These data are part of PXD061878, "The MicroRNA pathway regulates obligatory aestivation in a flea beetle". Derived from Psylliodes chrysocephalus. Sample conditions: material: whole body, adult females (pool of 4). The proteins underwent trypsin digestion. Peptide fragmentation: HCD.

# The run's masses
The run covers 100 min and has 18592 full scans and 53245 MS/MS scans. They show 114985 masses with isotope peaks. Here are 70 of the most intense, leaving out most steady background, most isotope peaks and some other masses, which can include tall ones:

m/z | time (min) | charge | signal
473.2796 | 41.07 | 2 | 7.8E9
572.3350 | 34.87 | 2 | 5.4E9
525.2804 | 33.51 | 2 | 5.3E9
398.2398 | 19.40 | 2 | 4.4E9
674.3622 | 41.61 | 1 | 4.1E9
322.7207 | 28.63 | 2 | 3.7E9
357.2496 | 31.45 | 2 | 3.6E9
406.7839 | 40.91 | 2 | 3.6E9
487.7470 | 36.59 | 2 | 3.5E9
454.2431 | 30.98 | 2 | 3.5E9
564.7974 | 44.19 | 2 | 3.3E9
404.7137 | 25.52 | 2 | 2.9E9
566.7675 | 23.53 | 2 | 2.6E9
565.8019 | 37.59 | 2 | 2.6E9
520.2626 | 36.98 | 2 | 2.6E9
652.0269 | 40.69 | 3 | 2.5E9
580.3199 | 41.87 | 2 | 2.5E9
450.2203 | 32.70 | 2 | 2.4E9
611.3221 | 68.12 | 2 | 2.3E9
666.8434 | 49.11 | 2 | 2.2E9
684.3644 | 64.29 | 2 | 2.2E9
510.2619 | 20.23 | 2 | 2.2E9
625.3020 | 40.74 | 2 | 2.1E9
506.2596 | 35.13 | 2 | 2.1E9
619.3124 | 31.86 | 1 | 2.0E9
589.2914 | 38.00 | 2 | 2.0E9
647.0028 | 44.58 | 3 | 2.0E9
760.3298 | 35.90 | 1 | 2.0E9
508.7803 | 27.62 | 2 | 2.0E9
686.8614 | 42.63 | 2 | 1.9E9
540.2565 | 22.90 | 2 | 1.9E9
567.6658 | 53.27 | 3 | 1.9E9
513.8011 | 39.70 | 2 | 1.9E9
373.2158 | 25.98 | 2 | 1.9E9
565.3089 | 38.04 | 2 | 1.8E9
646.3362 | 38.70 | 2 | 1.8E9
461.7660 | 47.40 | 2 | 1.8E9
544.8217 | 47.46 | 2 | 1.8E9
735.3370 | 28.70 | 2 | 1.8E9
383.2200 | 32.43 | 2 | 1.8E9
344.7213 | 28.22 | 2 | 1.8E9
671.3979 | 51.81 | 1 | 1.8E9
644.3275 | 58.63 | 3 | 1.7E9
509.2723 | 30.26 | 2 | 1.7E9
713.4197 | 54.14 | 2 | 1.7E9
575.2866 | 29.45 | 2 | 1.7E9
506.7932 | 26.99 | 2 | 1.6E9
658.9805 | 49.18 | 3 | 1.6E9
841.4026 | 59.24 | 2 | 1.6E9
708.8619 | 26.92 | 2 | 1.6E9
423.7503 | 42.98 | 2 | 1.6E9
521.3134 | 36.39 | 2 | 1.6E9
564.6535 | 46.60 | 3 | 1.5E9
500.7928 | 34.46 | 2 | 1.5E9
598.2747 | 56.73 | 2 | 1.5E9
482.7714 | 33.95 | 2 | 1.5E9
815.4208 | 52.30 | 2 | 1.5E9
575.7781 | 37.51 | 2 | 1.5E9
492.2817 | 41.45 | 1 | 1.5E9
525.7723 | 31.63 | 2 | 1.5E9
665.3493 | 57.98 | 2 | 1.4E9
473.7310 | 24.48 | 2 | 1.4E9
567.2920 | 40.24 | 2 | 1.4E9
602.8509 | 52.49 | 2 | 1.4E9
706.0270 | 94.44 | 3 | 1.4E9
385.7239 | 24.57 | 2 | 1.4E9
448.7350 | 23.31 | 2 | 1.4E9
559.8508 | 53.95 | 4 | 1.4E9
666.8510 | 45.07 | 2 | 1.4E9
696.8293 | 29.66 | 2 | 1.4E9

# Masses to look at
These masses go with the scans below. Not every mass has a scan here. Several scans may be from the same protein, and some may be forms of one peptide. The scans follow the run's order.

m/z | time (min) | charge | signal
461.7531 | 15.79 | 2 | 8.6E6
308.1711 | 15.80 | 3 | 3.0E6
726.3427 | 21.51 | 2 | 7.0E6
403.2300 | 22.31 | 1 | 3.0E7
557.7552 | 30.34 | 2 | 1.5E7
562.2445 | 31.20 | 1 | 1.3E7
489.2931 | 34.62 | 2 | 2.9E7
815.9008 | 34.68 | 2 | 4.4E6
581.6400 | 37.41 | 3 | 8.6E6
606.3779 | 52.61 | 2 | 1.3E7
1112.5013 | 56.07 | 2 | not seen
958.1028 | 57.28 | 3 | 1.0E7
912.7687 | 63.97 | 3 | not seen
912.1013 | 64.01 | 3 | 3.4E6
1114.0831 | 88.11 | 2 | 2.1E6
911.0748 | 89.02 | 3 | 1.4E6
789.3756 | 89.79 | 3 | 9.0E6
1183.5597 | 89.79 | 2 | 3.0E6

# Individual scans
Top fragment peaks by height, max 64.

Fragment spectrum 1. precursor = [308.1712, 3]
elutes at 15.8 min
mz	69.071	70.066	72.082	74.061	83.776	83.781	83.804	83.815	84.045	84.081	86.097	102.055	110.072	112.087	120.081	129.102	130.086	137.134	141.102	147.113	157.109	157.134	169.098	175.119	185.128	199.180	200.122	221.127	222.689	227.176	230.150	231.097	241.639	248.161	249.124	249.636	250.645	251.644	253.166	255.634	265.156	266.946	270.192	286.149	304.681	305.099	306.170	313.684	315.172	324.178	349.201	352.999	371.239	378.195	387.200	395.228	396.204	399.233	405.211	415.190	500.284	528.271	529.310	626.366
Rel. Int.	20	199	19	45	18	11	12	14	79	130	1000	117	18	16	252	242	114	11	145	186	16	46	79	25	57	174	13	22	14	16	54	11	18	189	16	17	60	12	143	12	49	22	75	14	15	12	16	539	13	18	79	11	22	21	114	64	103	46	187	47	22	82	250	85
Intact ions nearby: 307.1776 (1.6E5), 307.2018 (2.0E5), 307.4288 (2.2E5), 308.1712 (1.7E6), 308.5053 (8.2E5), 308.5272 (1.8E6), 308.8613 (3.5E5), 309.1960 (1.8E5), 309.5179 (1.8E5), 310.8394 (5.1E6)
Proposed peptides: {"RLETFEK": "strong, 90%"}
Protein: Uncharacterized protein (PSYICH_LOCUS6178, A0A9P0CPB7)
Identified fragments:
147.113: y1 +K
74.061: y1++
270.192: b2 +RL
399.233: b3 +E
200.122: b3++
500.284: b4 +T
250.645: b4++
324.178: b5++ +F
129.102: y1-H2O
130.086: y1-NH3
405.211: y3-H2O
253.166: b2-NH3
241.639: b4-H2O++
315.172: b5-H2O++
371.239: a3
84.045: immonium E-H2O
84.081: immonium K-NH3
86.097: immonium L/I
102.055: immonium E
112.087: immonium R-NH3
120.081: immonium F

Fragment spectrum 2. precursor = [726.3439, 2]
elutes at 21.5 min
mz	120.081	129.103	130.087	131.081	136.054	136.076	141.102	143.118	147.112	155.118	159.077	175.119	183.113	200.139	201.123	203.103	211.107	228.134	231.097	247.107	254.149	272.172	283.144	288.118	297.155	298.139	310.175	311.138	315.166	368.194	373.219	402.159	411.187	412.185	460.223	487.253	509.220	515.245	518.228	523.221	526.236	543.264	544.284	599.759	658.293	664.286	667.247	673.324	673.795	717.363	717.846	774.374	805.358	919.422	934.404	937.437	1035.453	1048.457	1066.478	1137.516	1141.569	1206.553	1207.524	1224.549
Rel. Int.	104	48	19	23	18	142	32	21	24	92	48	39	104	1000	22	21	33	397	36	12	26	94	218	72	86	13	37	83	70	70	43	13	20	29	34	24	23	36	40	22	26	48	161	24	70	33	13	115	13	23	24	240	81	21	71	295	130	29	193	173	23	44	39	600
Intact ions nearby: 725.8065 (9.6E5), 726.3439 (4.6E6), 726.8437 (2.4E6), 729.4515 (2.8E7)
Proposed peptides: {"NISAEYTEGNTPR": "very strong, 99%"}
Protein: Glycogen [starch] synthase (PSYICH_LOCUS8756, A0A9P0GFC7)
Identified fragments:
175.119: y1 +R
272.172: y2 +P
373.219: y3 +T
544.284: y5 +GN
673.324: y6 +E
774.374: y7 +T
937.437: y8 +Y
1066.478: y9 +E
1137.516: y10 +A
1224.549: y11 +S
228.134: b2 +NI
315.166: b3 +S
515.245: b5 +AE
919.422: y8-H2O
1207.524: y11-NH3
211.107: b2-NH3
297.155: b3-H2O
298.139: b3-NH3
368.194: b4-H2O
200.139: a2
487.253: a5
131.081: int SA-CO
159.077: int SA
183.113: int IS-H2O
201.123: int IS
203.103: int TE-CO
231.097: int TE
288.118: int SAE
402.159: int TEGN
136.076: immonium Y

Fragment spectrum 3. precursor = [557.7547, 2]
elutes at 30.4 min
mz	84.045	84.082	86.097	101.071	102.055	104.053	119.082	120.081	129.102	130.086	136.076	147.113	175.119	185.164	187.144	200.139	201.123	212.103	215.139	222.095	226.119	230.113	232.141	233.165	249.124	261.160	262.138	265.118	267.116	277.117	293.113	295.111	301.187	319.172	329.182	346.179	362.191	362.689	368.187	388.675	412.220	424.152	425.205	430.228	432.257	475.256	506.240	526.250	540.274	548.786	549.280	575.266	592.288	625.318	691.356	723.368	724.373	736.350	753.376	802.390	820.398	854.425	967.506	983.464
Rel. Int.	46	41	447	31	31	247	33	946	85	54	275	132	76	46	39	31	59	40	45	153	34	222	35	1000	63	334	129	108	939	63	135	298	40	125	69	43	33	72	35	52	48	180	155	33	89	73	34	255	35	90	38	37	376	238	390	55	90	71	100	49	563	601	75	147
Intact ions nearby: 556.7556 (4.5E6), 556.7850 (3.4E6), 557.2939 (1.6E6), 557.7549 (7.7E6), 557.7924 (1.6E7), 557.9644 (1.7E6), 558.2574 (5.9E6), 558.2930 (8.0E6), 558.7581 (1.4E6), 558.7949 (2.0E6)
Proposed peptides: {"MYEVC(cam)LSGR": "very strong, 99%"}
Protein: Glycogen [starch] synthase (PSYICH_LOCUS8756, A0A9P0GFC7)
Identified fragments:
175.119: y1 +R
232.141: y2 +G
319.172: y3 +S
432.257: y4 +L
592.288: y5 +C(cam)
691.356: y6 +V
346.179: y6++
820.398: y7 +E
983.464: y8 +Y
295.111: b2 +MY
424.152: b3 +E
575.266: y5-NH3
802.390: y7-H2O
267.116: a2
201.123: int LS
265.118: int YE-CO
293.113: int YE
84.045: immonium E-H2O
86.097: immonium L/I
102.055: immonium E
104.053: immonium M
136.076: immonium Y
Probable second peptide in the scan: FLTQVTYDK/2 at m/z 557.79, with y1 147.113, b2 261.160, y2 262.138, y3 425.205, y4 526.250, y5 625.318, y6 753.376, y7 854.425, y8 967.506

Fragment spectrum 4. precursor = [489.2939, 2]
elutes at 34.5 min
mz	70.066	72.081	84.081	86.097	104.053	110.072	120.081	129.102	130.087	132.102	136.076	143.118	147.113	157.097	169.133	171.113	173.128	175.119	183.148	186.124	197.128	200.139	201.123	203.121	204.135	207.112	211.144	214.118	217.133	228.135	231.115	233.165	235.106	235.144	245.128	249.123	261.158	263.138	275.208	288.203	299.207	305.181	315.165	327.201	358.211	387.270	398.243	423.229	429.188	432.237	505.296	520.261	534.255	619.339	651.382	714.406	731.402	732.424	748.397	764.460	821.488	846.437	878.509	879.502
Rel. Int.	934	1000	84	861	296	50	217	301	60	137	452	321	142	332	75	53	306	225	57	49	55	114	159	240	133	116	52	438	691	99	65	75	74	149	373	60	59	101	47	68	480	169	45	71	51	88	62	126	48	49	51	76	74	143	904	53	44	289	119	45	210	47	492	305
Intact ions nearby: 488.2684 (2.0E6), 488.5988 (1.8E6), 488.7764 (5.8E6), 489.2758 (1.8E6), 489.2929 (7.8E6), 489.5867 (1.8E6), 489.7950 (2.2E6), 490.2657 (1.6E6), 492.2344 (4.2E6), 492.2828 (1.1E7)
Proposed peptides: {"VGGIYTVIR": "very strong, 99%"}
Protein: Glycogen [starch] synthase (PSYICH_LOCUS8756, A0A9P0GFC7)
Identified fragments:
175.119: y1 +R
288.203: y2 +I
387.270: y3 +V
651.382: y5 +YT
764.460: y6 +I
821.488: y7 +G
878.509: y8 +G
157.097: b2 +VG
214.118: b3 +G
327.201: b4 +I
129.102: a2
186.124: a3
299.207: a4
143.118: int GI-CO
171.113: int GI
173.128: int TV-CO
201.123: int TV
228.135: int GGI
72.081: immonium V
86.097: immonium L/I
136.076: immonium Y

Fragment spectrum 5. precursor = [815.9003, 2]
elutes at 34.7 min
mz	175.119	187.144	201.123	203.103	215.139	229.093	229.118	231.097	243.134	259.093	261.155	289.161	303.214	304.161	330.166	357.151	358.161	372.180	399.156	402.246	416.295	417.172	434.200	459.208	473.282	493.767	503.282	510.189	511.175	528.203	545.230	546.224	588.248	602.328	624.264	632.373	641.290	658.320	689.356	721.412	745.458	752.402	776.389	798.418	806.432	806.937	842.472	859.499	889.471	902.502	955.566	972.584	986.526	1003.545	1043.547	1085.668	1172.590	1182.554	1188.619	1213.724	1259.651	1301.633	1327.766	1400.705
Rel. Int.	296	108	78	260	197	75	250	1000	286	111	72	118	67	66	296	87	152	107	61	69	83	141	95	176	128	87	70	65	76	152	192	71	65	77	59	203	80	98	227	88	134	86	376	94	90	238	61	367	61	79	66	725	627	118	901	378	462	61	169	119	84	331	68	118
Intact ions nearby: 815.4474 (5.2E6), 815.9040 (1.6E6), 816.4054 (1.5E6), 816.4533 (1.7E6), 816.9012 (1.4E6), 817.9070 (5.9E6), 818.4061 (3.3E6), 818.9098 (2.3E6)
Proposed peptides: {"TEVEEGPLSSEALNR": "very strong, 99%"}
Protein: Glycogen [starch] synthase (PSYICH_LOCUS8756, A0A9P0GFC7)
Identified fragments:
175.119: y1 +R
289.161: y2 +N
402.246: y3 +L
473.282: y4 +A
602.328: y5 +E
689.356: y6 +S
776.389: y7 +S
889.471: y8 +L
986.526: y9 +P
493.767: y9++
1043.547: y10 +G
1172.590: y11 +E
1301.633: y12 +E
1400.705: y13 +V
231.097: b2 +TE
330.166: b3 +V
459.208: b4 +E
588.248: b5 +E
203.103: a2
201.123: int LS
229.118: int EV
259.093: int EE
358.161: int EVE

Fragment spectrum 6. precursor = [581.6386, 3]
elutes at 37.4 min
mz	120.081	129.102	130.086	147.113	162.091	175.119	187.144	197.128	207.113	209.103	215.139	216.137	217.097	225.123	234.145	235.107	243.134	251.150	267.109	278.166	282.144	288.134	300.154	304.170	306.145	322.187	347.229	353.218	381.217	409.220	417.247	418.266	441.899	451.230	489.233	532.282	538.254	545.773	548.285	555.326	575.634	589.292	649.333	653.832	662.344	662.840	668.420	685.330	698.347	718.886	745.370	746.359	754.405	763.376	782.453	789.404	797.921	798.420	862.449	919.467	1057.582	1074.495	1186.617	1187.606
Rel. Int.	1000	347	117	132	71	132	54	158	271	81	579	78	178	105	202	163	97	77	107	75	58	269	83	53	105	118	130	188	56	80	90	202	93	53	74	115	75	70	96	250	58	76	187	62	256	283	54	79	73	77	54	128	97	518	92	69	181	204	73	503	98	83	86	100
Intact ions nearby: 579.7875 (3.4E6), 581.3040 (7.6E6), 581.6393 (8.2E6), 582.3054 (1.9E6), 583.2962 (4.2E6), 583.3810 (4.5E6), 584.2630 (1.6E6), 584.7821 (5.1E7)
Proposed peptides: {"FSALHEFQNLHALSK selected as M+1": "very strong, 99%"}
Protein: Glycogen [starch] synthase (PSYICH_LOCUS8756, A0A9P0GFC7)
Identified fragments:
147.113: y1 +K
234.145: y2 +S
347.229: y3 +L
418.266: y4 +A
555.326: y5 +H
278.166: y5++
782.453: y7 +NL
1057.582: y9 +FQ
1186.617: y10 +E
662.344: y11++ +H
718.886: y12++ +L
754.405: y13++ +A
797.921: y14++ +S
532.282: y14+++
235.107: b2 +FS
306.145: b3 +A
685.330: b6 +LHE
1074.495: b9 +FQN
698.347: b12++ +LHA
129.102: y1-H2O
130.086: y1-NH3
216.137: y2-H2O
217.097: b2-H2O
288.134: b3-H2O
789.404: b14-H2O++
207.113: a2
575.634: parent-NH3+++
209.103: int HA
251.150: int LH
267.109: int HE
322.187: int ALH
409.220: int SALH
451.230: int ALHE
120.081: immonium F
662.840: y11++ isotope
798.420: y14++ isotope

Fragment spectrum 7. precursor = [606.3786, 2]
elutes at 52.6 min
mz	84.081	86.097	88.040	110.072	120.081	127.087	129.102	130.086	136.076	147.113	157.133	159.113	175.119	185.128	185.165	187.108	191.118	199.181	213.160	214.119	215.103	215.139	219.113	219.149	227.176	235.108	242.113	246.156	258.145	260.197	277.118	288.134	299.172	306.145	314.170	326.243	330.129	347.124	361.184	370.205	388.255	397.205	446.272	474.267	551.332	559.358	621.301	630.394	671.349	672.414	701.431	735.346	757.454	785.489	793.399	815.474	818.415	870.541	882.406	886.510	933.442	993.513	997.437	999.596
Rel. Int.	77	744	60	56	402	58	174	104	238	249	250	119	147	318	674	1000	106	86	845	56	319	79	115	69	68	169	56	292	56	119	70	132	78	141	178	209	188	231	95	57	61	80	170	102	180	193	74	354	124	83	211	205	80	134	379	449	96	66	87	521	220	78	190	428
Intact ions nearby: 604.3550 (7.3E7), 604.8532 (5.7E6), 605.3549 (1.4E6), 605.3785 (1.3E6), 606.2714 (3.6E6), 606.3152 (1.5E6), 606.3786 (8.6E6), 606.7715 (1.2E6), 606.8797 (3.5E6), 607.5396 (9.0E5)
Proposed peptides: {"VLLANAAISALR": "very strong, 99%"}
Protein: Uncharacterized protein (PSYICH_LOCUS5822, A0A9P0CK48)
Identified fragments:
175.119: y1 +R
446.272: y4 +SAL
559.358: y5 +I
630.394: y6 +A
701.431: y7 +A
815.474: y8 +N
886.510: y9 +A
999.596: y10 +L
213.160: b2 +VL
326.243: b3 +L
185.165: a2
299.172: int LAN
86.097: immonium L/I

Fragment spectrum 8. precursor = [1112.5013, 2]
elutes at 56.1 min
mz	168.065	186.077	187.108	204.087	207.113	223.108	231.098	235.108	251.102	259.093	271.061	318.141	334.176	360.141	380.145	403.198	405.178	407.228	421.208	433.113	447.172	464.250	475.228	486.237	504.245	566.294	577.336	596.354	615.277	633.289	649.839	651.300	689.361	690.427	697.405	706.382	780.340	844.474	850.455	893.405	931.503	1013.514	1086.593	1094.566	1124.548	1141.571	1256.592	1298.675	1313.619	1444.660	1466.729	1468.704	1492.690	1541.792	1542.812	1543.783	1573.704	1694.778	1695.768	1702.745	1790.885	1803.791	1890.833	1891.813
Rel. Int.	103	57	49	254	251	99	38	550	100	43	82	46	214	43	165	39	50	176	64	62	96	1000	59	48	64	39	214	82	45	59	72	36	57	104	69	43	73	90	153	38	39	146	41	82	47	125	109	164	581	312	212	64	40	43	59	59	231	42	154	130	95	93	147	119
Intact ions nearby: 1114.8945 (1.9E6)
Proposed peptides: {"AYVSTEEMGDQYC(cam)LIGPYK": "very strong, 99%"}
Protein: Glycogen [starch] synthase (PSYICH_LOCUS8756, A0A9P0GFC7)
Identified fragments:
407.228: y3 +PYK
464.250: y4 +G
577.336: y5 +I
850.455: y7 +C(cam)L
1013.514: y8 +Y
1141.571: y9 +Q
1256.592: y10 +D
1313.619: y11 +G
1444.660: y12 +M
1573.704: y13 +E
1702.745: y14 +E
1803.791: y15 +T
1890.833: y16 +S
235.108: b2 +AY
334.176: b3 +V
421.208: b4 +S
651.300: b6 +TE
780.340: b7 +E
1124.548: y9-NH3
403.198: b4-H2O
504.245: b5-H2O
633.289: b6-H2O
207.113: a2
187.108: int VS
231.098: int TE
259.093: int EE
360.141: int TEE
447.172: int STEE

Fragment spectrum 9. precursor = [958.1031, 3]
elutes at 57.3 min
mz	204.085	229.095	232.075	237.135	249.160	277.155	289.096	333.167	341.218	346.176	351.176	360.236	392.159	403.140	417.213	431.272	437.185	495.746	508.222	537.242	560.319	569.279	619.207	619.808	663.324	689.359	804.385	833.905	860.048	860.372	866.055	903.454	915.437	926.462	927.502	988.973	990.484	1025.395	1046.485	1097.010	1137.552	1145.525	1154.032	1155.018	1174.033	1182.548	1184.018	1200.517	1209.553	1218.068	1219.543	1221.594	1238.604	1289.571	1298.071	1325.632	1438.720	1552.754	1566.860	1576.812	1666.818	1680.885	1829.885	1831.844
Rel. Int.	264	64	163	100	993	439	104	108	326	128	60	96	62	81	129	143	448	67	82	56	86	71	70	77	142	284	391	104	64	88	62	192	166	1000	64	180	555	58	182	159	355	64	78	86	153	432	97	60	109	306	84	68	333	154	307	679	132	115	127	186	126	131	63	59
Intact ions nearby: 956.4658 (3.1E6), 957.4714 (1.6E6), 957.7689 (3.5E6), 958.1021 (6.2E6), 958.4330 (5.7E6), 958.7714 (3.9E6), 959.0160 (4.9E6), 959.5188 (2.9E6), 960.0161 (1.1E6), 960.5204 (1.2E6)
Proposed peptides: {"YLC(cam)AGNTDFYNNLSTFSVDEEAGKR selected as M+1": "very strong, 99%"}
Protein: Glycogen [starch] synthase (PSYICH_LOCUS8756, A0A9P0GFC7)
Identified fragments:
360.236: y3 +GKR
431.272: y4 +A
560.319: y5 +E
689.359: y6 +E
804.385: y7 +D
903.454: y8 +V
990.484: y9 +S
495.746: y9++
1137.552: y10 +F
569.279: y10++
1238.604: y11 +T
619.808: y11++
1325.632: y12 +S
663.324: y12++
1438.720: y13 +L
1552.754: y14 +N
1666.818: y15 +N
833.905: y15++
915.437: y16++ +Y
988.973: y17++ +F
1046.485: y18++ +D
1097.010: y19++ +T
1154.032: y20++ +N
1182.548: y21++ +G
1218.068: y22++ +A
1298.071: y23++ +C(cam)
277.155: b2 +YL
437.185: b3 +C(cam)
508.222: b4 +A
1145.525: y20-NH3++
1174.033: y21-NH3++
1209.553: y22-NH3++
1289.571: y23-NH3++
1025.395: b9-NH3
249.160: a2
229.095: int NN
232.075: int C(cam)A
289.096: int C(cam)AG
392.159: int YNN
403.140: int C(cam)AGN

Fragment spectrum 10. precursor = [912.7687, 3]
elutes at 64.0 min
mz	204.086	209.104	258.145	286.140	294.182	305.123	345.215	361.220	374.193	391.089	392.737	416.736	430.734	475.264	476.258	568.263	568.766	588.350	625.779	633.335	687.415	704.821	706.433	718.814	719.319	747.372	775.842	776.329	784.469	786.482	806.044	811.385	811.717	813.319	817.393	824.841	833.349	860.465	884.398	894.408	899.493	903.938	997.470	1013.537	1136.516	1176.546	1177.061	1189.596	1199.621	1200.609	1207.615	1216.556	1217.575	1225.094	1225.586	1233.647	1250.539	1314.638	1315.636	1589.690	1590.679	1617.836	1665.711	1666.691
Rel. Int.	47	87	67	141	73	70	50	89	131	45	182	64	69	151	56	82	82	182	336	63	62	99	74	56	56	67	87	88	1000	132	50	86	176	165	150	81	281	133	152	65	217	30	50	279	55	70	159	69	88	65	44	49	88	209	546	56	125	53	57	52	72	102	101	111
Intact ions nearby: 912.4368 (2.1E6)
Proposed peptides: {"DGLPPVTTHNIC(cam)DDWNDPVLNSVR selected as M+2": "strong, 85%", "DGLPPVTTHN(deam)IC(cam)DDWNDPVLNSVR selected as M+1": "very weak, 15%"}
The extra dalton could be deamidation or an isotope peak.
Protein: Glycogen [starch] synthase (PSYICH_LOCUS8756, A0A9P0GFC7)
Identified fragments (best match):
361.220: y3 +SVR
475.264: y4 +N
588.350: y5 +L
687.415: y6 +V
784.469: y7 +P
392.737: y7++
899.493: y8 +D
1013.537: y9 +N
1199.621: y10 +W
1314.638: y11 +D
1589.690: y13 +C(cam)D
1176.546: y20++
1225.094: y21++ +P
286.140: b3 +DGL
1216.556: y21-NH3++
258.145: a3
294.182: int PPV
391.089: int C(cam)DD
633.335: int PPVTTH
1225.586: y21++ isotope
1315.636: y11 isotope

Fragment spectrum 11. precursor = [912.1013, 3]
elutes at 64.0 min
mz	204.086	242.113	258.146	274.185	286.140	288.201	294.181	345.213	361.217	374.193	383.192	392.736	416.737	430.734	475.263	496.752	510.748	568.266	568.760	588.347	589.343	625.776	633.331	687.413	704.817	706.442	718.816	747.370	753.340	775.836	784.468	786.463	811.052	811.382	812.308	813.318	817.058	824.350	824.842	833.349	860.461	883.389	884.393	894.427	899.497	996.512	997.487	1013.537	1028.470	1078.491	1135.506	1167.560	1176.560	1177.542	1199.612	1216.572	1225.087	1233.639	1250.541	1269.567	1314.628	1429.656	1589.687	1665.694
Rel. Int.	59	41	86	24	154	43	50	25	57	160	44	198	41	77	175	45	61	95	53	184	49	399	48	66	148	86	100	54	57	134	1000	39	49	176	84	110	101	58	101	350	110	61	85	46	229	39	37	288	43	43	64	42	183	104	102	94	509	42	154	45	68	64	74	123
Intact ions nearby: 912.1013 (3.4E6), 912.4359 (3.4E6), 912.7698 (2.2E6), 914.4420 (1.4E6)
Proposed peptides: {"DGLPPVTTHNIC(cam)DDWNDPVLNSVR": "very strong, 99%"}
Protein: Glycogen [starch] synthase (PSYICH_LOCUS8756, A0A9P0GFC7)
Identified fragments:
274.185: y2 +VR
361.217: y3 +S
475.263: y4 +N
588.347: y5 +L
687.413: y6 +V
784.468: y7 +P
392.736: y7++
899.497: y8 +D
1013.537: y9 +N
1199.612: y10 +W
1314.628: y11 +D
1429.656: y12 +D
1589.687: y13 +C(cam)
1078.491: y18++
1176.560: y20++ +PV
1225.087: y21++ +P
817.058: y21+++
286.140: b3 +DGL
383.192: b4 +P
996.512: y9-NH3
1167.560: y20-H2O++
1216.572: y21-NH3++
258.146: a3
294.181: int PPV
633.331: int PPVTTH

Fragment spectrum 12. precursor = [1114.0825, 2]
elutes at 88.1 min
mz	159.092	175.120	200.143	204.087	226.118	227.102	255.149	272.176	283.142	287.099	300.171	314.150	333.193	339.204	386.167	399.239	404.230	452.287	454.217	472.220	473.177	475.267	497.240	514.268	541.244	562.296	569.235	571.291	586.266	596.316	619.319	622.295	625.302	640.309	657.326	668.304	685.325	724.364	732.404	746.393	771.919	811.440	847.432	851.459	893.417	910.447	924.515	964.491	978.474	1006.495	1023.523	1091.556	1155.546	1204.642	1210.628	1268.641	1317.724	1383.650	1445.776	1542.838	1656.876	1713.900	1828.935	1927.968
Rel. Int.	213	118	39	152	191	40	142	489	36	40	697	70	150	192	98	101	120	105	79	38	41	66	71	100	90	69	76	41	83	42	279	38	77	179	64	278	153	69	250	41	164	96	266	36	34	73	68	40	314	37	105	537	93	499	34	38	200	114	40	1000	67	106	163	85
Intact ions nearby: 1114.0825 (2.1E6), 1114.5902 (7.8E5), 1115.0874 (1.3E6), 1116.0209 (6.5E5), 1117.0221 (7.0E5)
Proposed peptides: {"WLVDGNPQIILMDIGSAAWK": "very strong, 99%"}
Protein: Glycogen [starch] synthase (PSYICH_LOCUS8756, A0A9P0GFC7)
Identified fragments:
333.193: y2 +WK
404.230: y3 +A
475.267: y4 +A
562.296: y5 +S
619.319: y6 +G
732.404: y7 +I
847.432: y8 +D
978.474: y9 +M
1091.556: y10 +L
1204.642: y11 +I
1317.724: y12 +I
1445.776: y13 +Q
1542.838: y14 +P
771.919: y14++
1656.876: y15 +N
1713.900: y16 +G
1828.935: y17 +D
964.491: y18++ +V
300.171: b2 +WL
399.239: b3 +V
514.268: b4 +D
571.291: b5 +G
685.325: b6 +N
910.447: b8 +PQ
1023.523: b9 +I
668.304: b6-NH3
893.417: b8-NH3
1006.495: b9-NH3
272.176: a2
226.118: int PQ
287.099: int DGN
339.204: int PQI
386.167: int VDGN
452.287: int PQII
159.092: immonium W

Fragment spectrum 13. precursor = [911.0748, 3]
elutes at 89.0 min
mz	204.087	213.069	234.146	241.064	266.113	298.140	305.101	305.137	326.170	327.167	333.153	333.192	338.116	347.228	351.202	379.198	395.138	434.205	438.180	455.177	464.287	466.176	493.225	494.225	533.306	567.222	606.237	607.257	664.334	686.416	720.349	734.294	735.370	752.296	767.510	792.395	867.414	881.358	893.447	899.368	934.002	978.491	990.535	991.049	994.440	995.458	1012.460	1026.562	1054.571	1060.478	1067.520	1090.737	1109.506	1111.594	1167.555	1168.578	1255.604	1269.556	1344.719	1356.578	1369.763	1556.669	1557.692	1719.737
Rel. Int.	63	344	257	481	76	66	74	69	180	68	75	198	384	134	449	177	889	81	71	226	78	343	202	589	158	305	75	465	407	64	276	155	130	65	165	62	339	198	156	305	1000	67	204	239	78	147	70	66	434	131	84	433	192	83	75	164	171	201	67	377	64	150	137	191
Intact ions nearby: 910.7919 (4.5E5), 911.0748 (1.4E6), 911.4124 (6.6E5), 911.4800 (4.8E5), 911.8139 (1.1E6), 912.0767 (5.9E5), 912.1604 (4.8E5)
Proposed peptides: {"C(pyrocam)PPGATGQFIYSLSC(cam)NQFLNC(cam)WK": "moderate, 75%"}
Protein: Uncharacterized protein (PSYICH_LOCUS15130, A0A9P0DBA3), if the peptide is right
Identified fragments:
333.192: y2 +WK
493.225: y3 +C(cam)
607.257: y4 +N
720.349: y5 +L
867.414: y6 +F
434.205: y6++
995.458: y7 +Q
1109.506: y8 +N
1269.556: y9 +C(cam)
1356.578: y10 +S
1556.669: y12 +SL
1719.737: y13 +Y
241.064: b2 +C(pyrocam)P
338.116: b3 +P
395.138: b4 +G
466.176: b5 +A
567.222: b6 +T
752.296: b8 +GQ
899.368: b9 +F
1012.460: b10 +I
606.237: b7-H2O
734.294: b8-H2O
881.358: b9-H2O
994.440: b10-H2O
213.069: a2
438.180: a5
327.167: int PGAT
333.153: int GQF

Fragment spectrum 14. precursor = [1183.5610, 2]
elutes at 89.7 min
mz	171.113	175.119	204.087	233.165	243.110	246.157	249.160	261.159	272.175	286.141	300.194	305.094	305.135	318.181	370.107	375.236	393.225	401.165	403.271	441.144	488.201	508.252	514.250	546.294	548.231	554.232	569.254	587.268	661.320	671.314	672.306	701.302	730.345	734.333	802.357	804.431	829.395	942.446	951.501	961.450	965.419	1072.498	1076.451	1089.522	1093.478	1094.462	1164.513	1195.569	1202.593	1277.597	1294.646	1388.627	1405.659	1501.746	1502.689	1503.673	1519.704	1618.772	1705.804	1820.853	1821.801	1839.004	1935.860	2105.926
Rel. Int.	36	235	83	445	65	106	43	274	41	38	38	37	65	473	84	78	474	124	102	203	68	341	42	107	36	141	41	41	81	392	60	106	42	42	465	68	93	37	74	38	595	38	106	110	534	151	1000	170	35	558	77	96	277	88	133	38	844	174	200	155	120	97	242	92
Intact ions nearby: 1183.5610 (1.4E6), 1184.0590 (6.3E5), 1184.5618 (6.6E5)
Proposed peptides: {"FIGLDDSVNQLAQYMYDFAR": "very strong, 99%"}
Protein: Glycogen [starch] synthase (PSYICH_LOCUS8756, A0A9P0GFC7)
Identified fragments:
175.119: y1 +R
246.157: y2 +A
393.225: y3 +F
508.252: y4 +D
671.314: y5 +Y
802.357: y6 +M
965.419: y7 +Y
1093.478: y8 +Q
1164.513: y9 +A
1277.597: y10 +L
1405.659: y11 +Q
1519.704: y12 +N
1618.772: y13 +V
1705.804: y14 +S
1935.860: y16 +DD
261.159: b2 +FI
318.181: b3 +G
546.294: b5 +LD
661.320: b6 +D
1089.522: b10
1076.451: y8-NH3
1388.627: y11-NH3
730.345: b7-H2O
1072.498: b10-NH3
233.165: a2
171.113: int IG
243.110: int NQ
286.141: int GLD
401.165: int GLDD

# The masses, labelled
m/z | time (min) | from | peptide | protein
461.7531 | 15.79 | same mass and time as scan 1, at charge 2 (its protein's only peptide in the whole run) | RLETFEK | Uncharacterized protein (A0A9P0CPB7) (rests on one peptide)
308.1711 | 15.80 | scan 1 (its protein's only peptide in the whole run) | RLETFEK | Uncharacterized protein (A0A9P0CPB7) (rests on one peptide)
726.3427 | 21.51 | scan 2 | NISAEYTEGNTPR | Glycogen [starch] synthase (A0A9P0GFC7)
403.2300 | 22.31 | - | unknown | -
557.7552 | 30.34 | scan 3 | MYEVC(cam)LSGR | Glycogen [starch] synthase (A0A9P0GFC7)
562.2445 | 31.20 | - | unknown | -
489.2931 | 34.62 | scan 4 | VGGIYTVIR | Glycogen [starch] synthase (A0A9P0GFC7)
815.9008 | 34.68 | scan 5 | TEVEEGPLSSEALNR | Glycogen [starch] synthase (A0A9P0GFC7)
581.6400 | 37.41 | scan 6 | FSALHEFQNLHALSK selected as M+1 | Glycogen [starch] synthase (A0A9P0GFC7)
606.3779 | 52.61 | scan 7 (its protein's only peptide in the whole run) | VLLANAAISALR | Uncharacterized protein (A0A9P0CK48) (rests on one peptide)
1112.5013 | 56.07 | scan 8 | AYVSTEEMGDQYC(cam)LIGPYK | Glycogen [starch] synthase (A0A9P0GFC7)
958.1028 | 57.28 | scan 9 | YLC(cam)AGNTDFYNNLSTFSVDEEAGKR selected as M+1 | Glycogen [starch] synthase (A0A9P0GFC7)
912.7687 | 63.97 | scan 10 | DGLPPVTTHNIC(cam)DDWNDPVLNSVR selected as M+2 | Glycogen [starch] synthase (A0A9P0GFC7)
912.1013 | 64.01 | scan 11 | DGLPPVTTHNIC(cam)DDWNDPVLNSVR | Glycogen [starch] synthase (A0A9P0GFC7)
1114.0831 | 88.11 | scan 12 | WLVDGNPQIILMDIGSAAWK | Glycogen [starch] synthase (A0A9P0GFC7)
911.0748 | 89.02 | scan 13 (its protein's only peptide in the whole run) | C(pyrocam)PPGATGQFIYSLSC(cam)NQFLNC(cam)WK (uncertain) | Uncharacterized protein (A0A9P0DBA3), if the peptide is right (rests on one peptide)
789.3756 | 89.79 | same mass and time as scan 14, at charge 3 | FIGLDDSVNQLAQYMYDFAR | Glycogen [starch] synthase (A0A9P0GFC7)
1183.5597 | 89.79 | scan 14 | FIGLDDSVNQLAQYMYDFAR | Glycogen [starch] synthase (A0A9P0GFC7)

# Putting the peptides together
- Scans 2, 3, 4, 5, 6, 8, 9, 10, 11, 12 and 14: 10 peptides of Glycogen [starch] synthase (PSYICH_LOCUS8756, A0A9P0GFC7). These scans cover residues 47-55, 58-76, 82-96, 113-132, 174-186, 224-248, 299-313, 416-424, 450-473 and 569-588 of its 690 residues.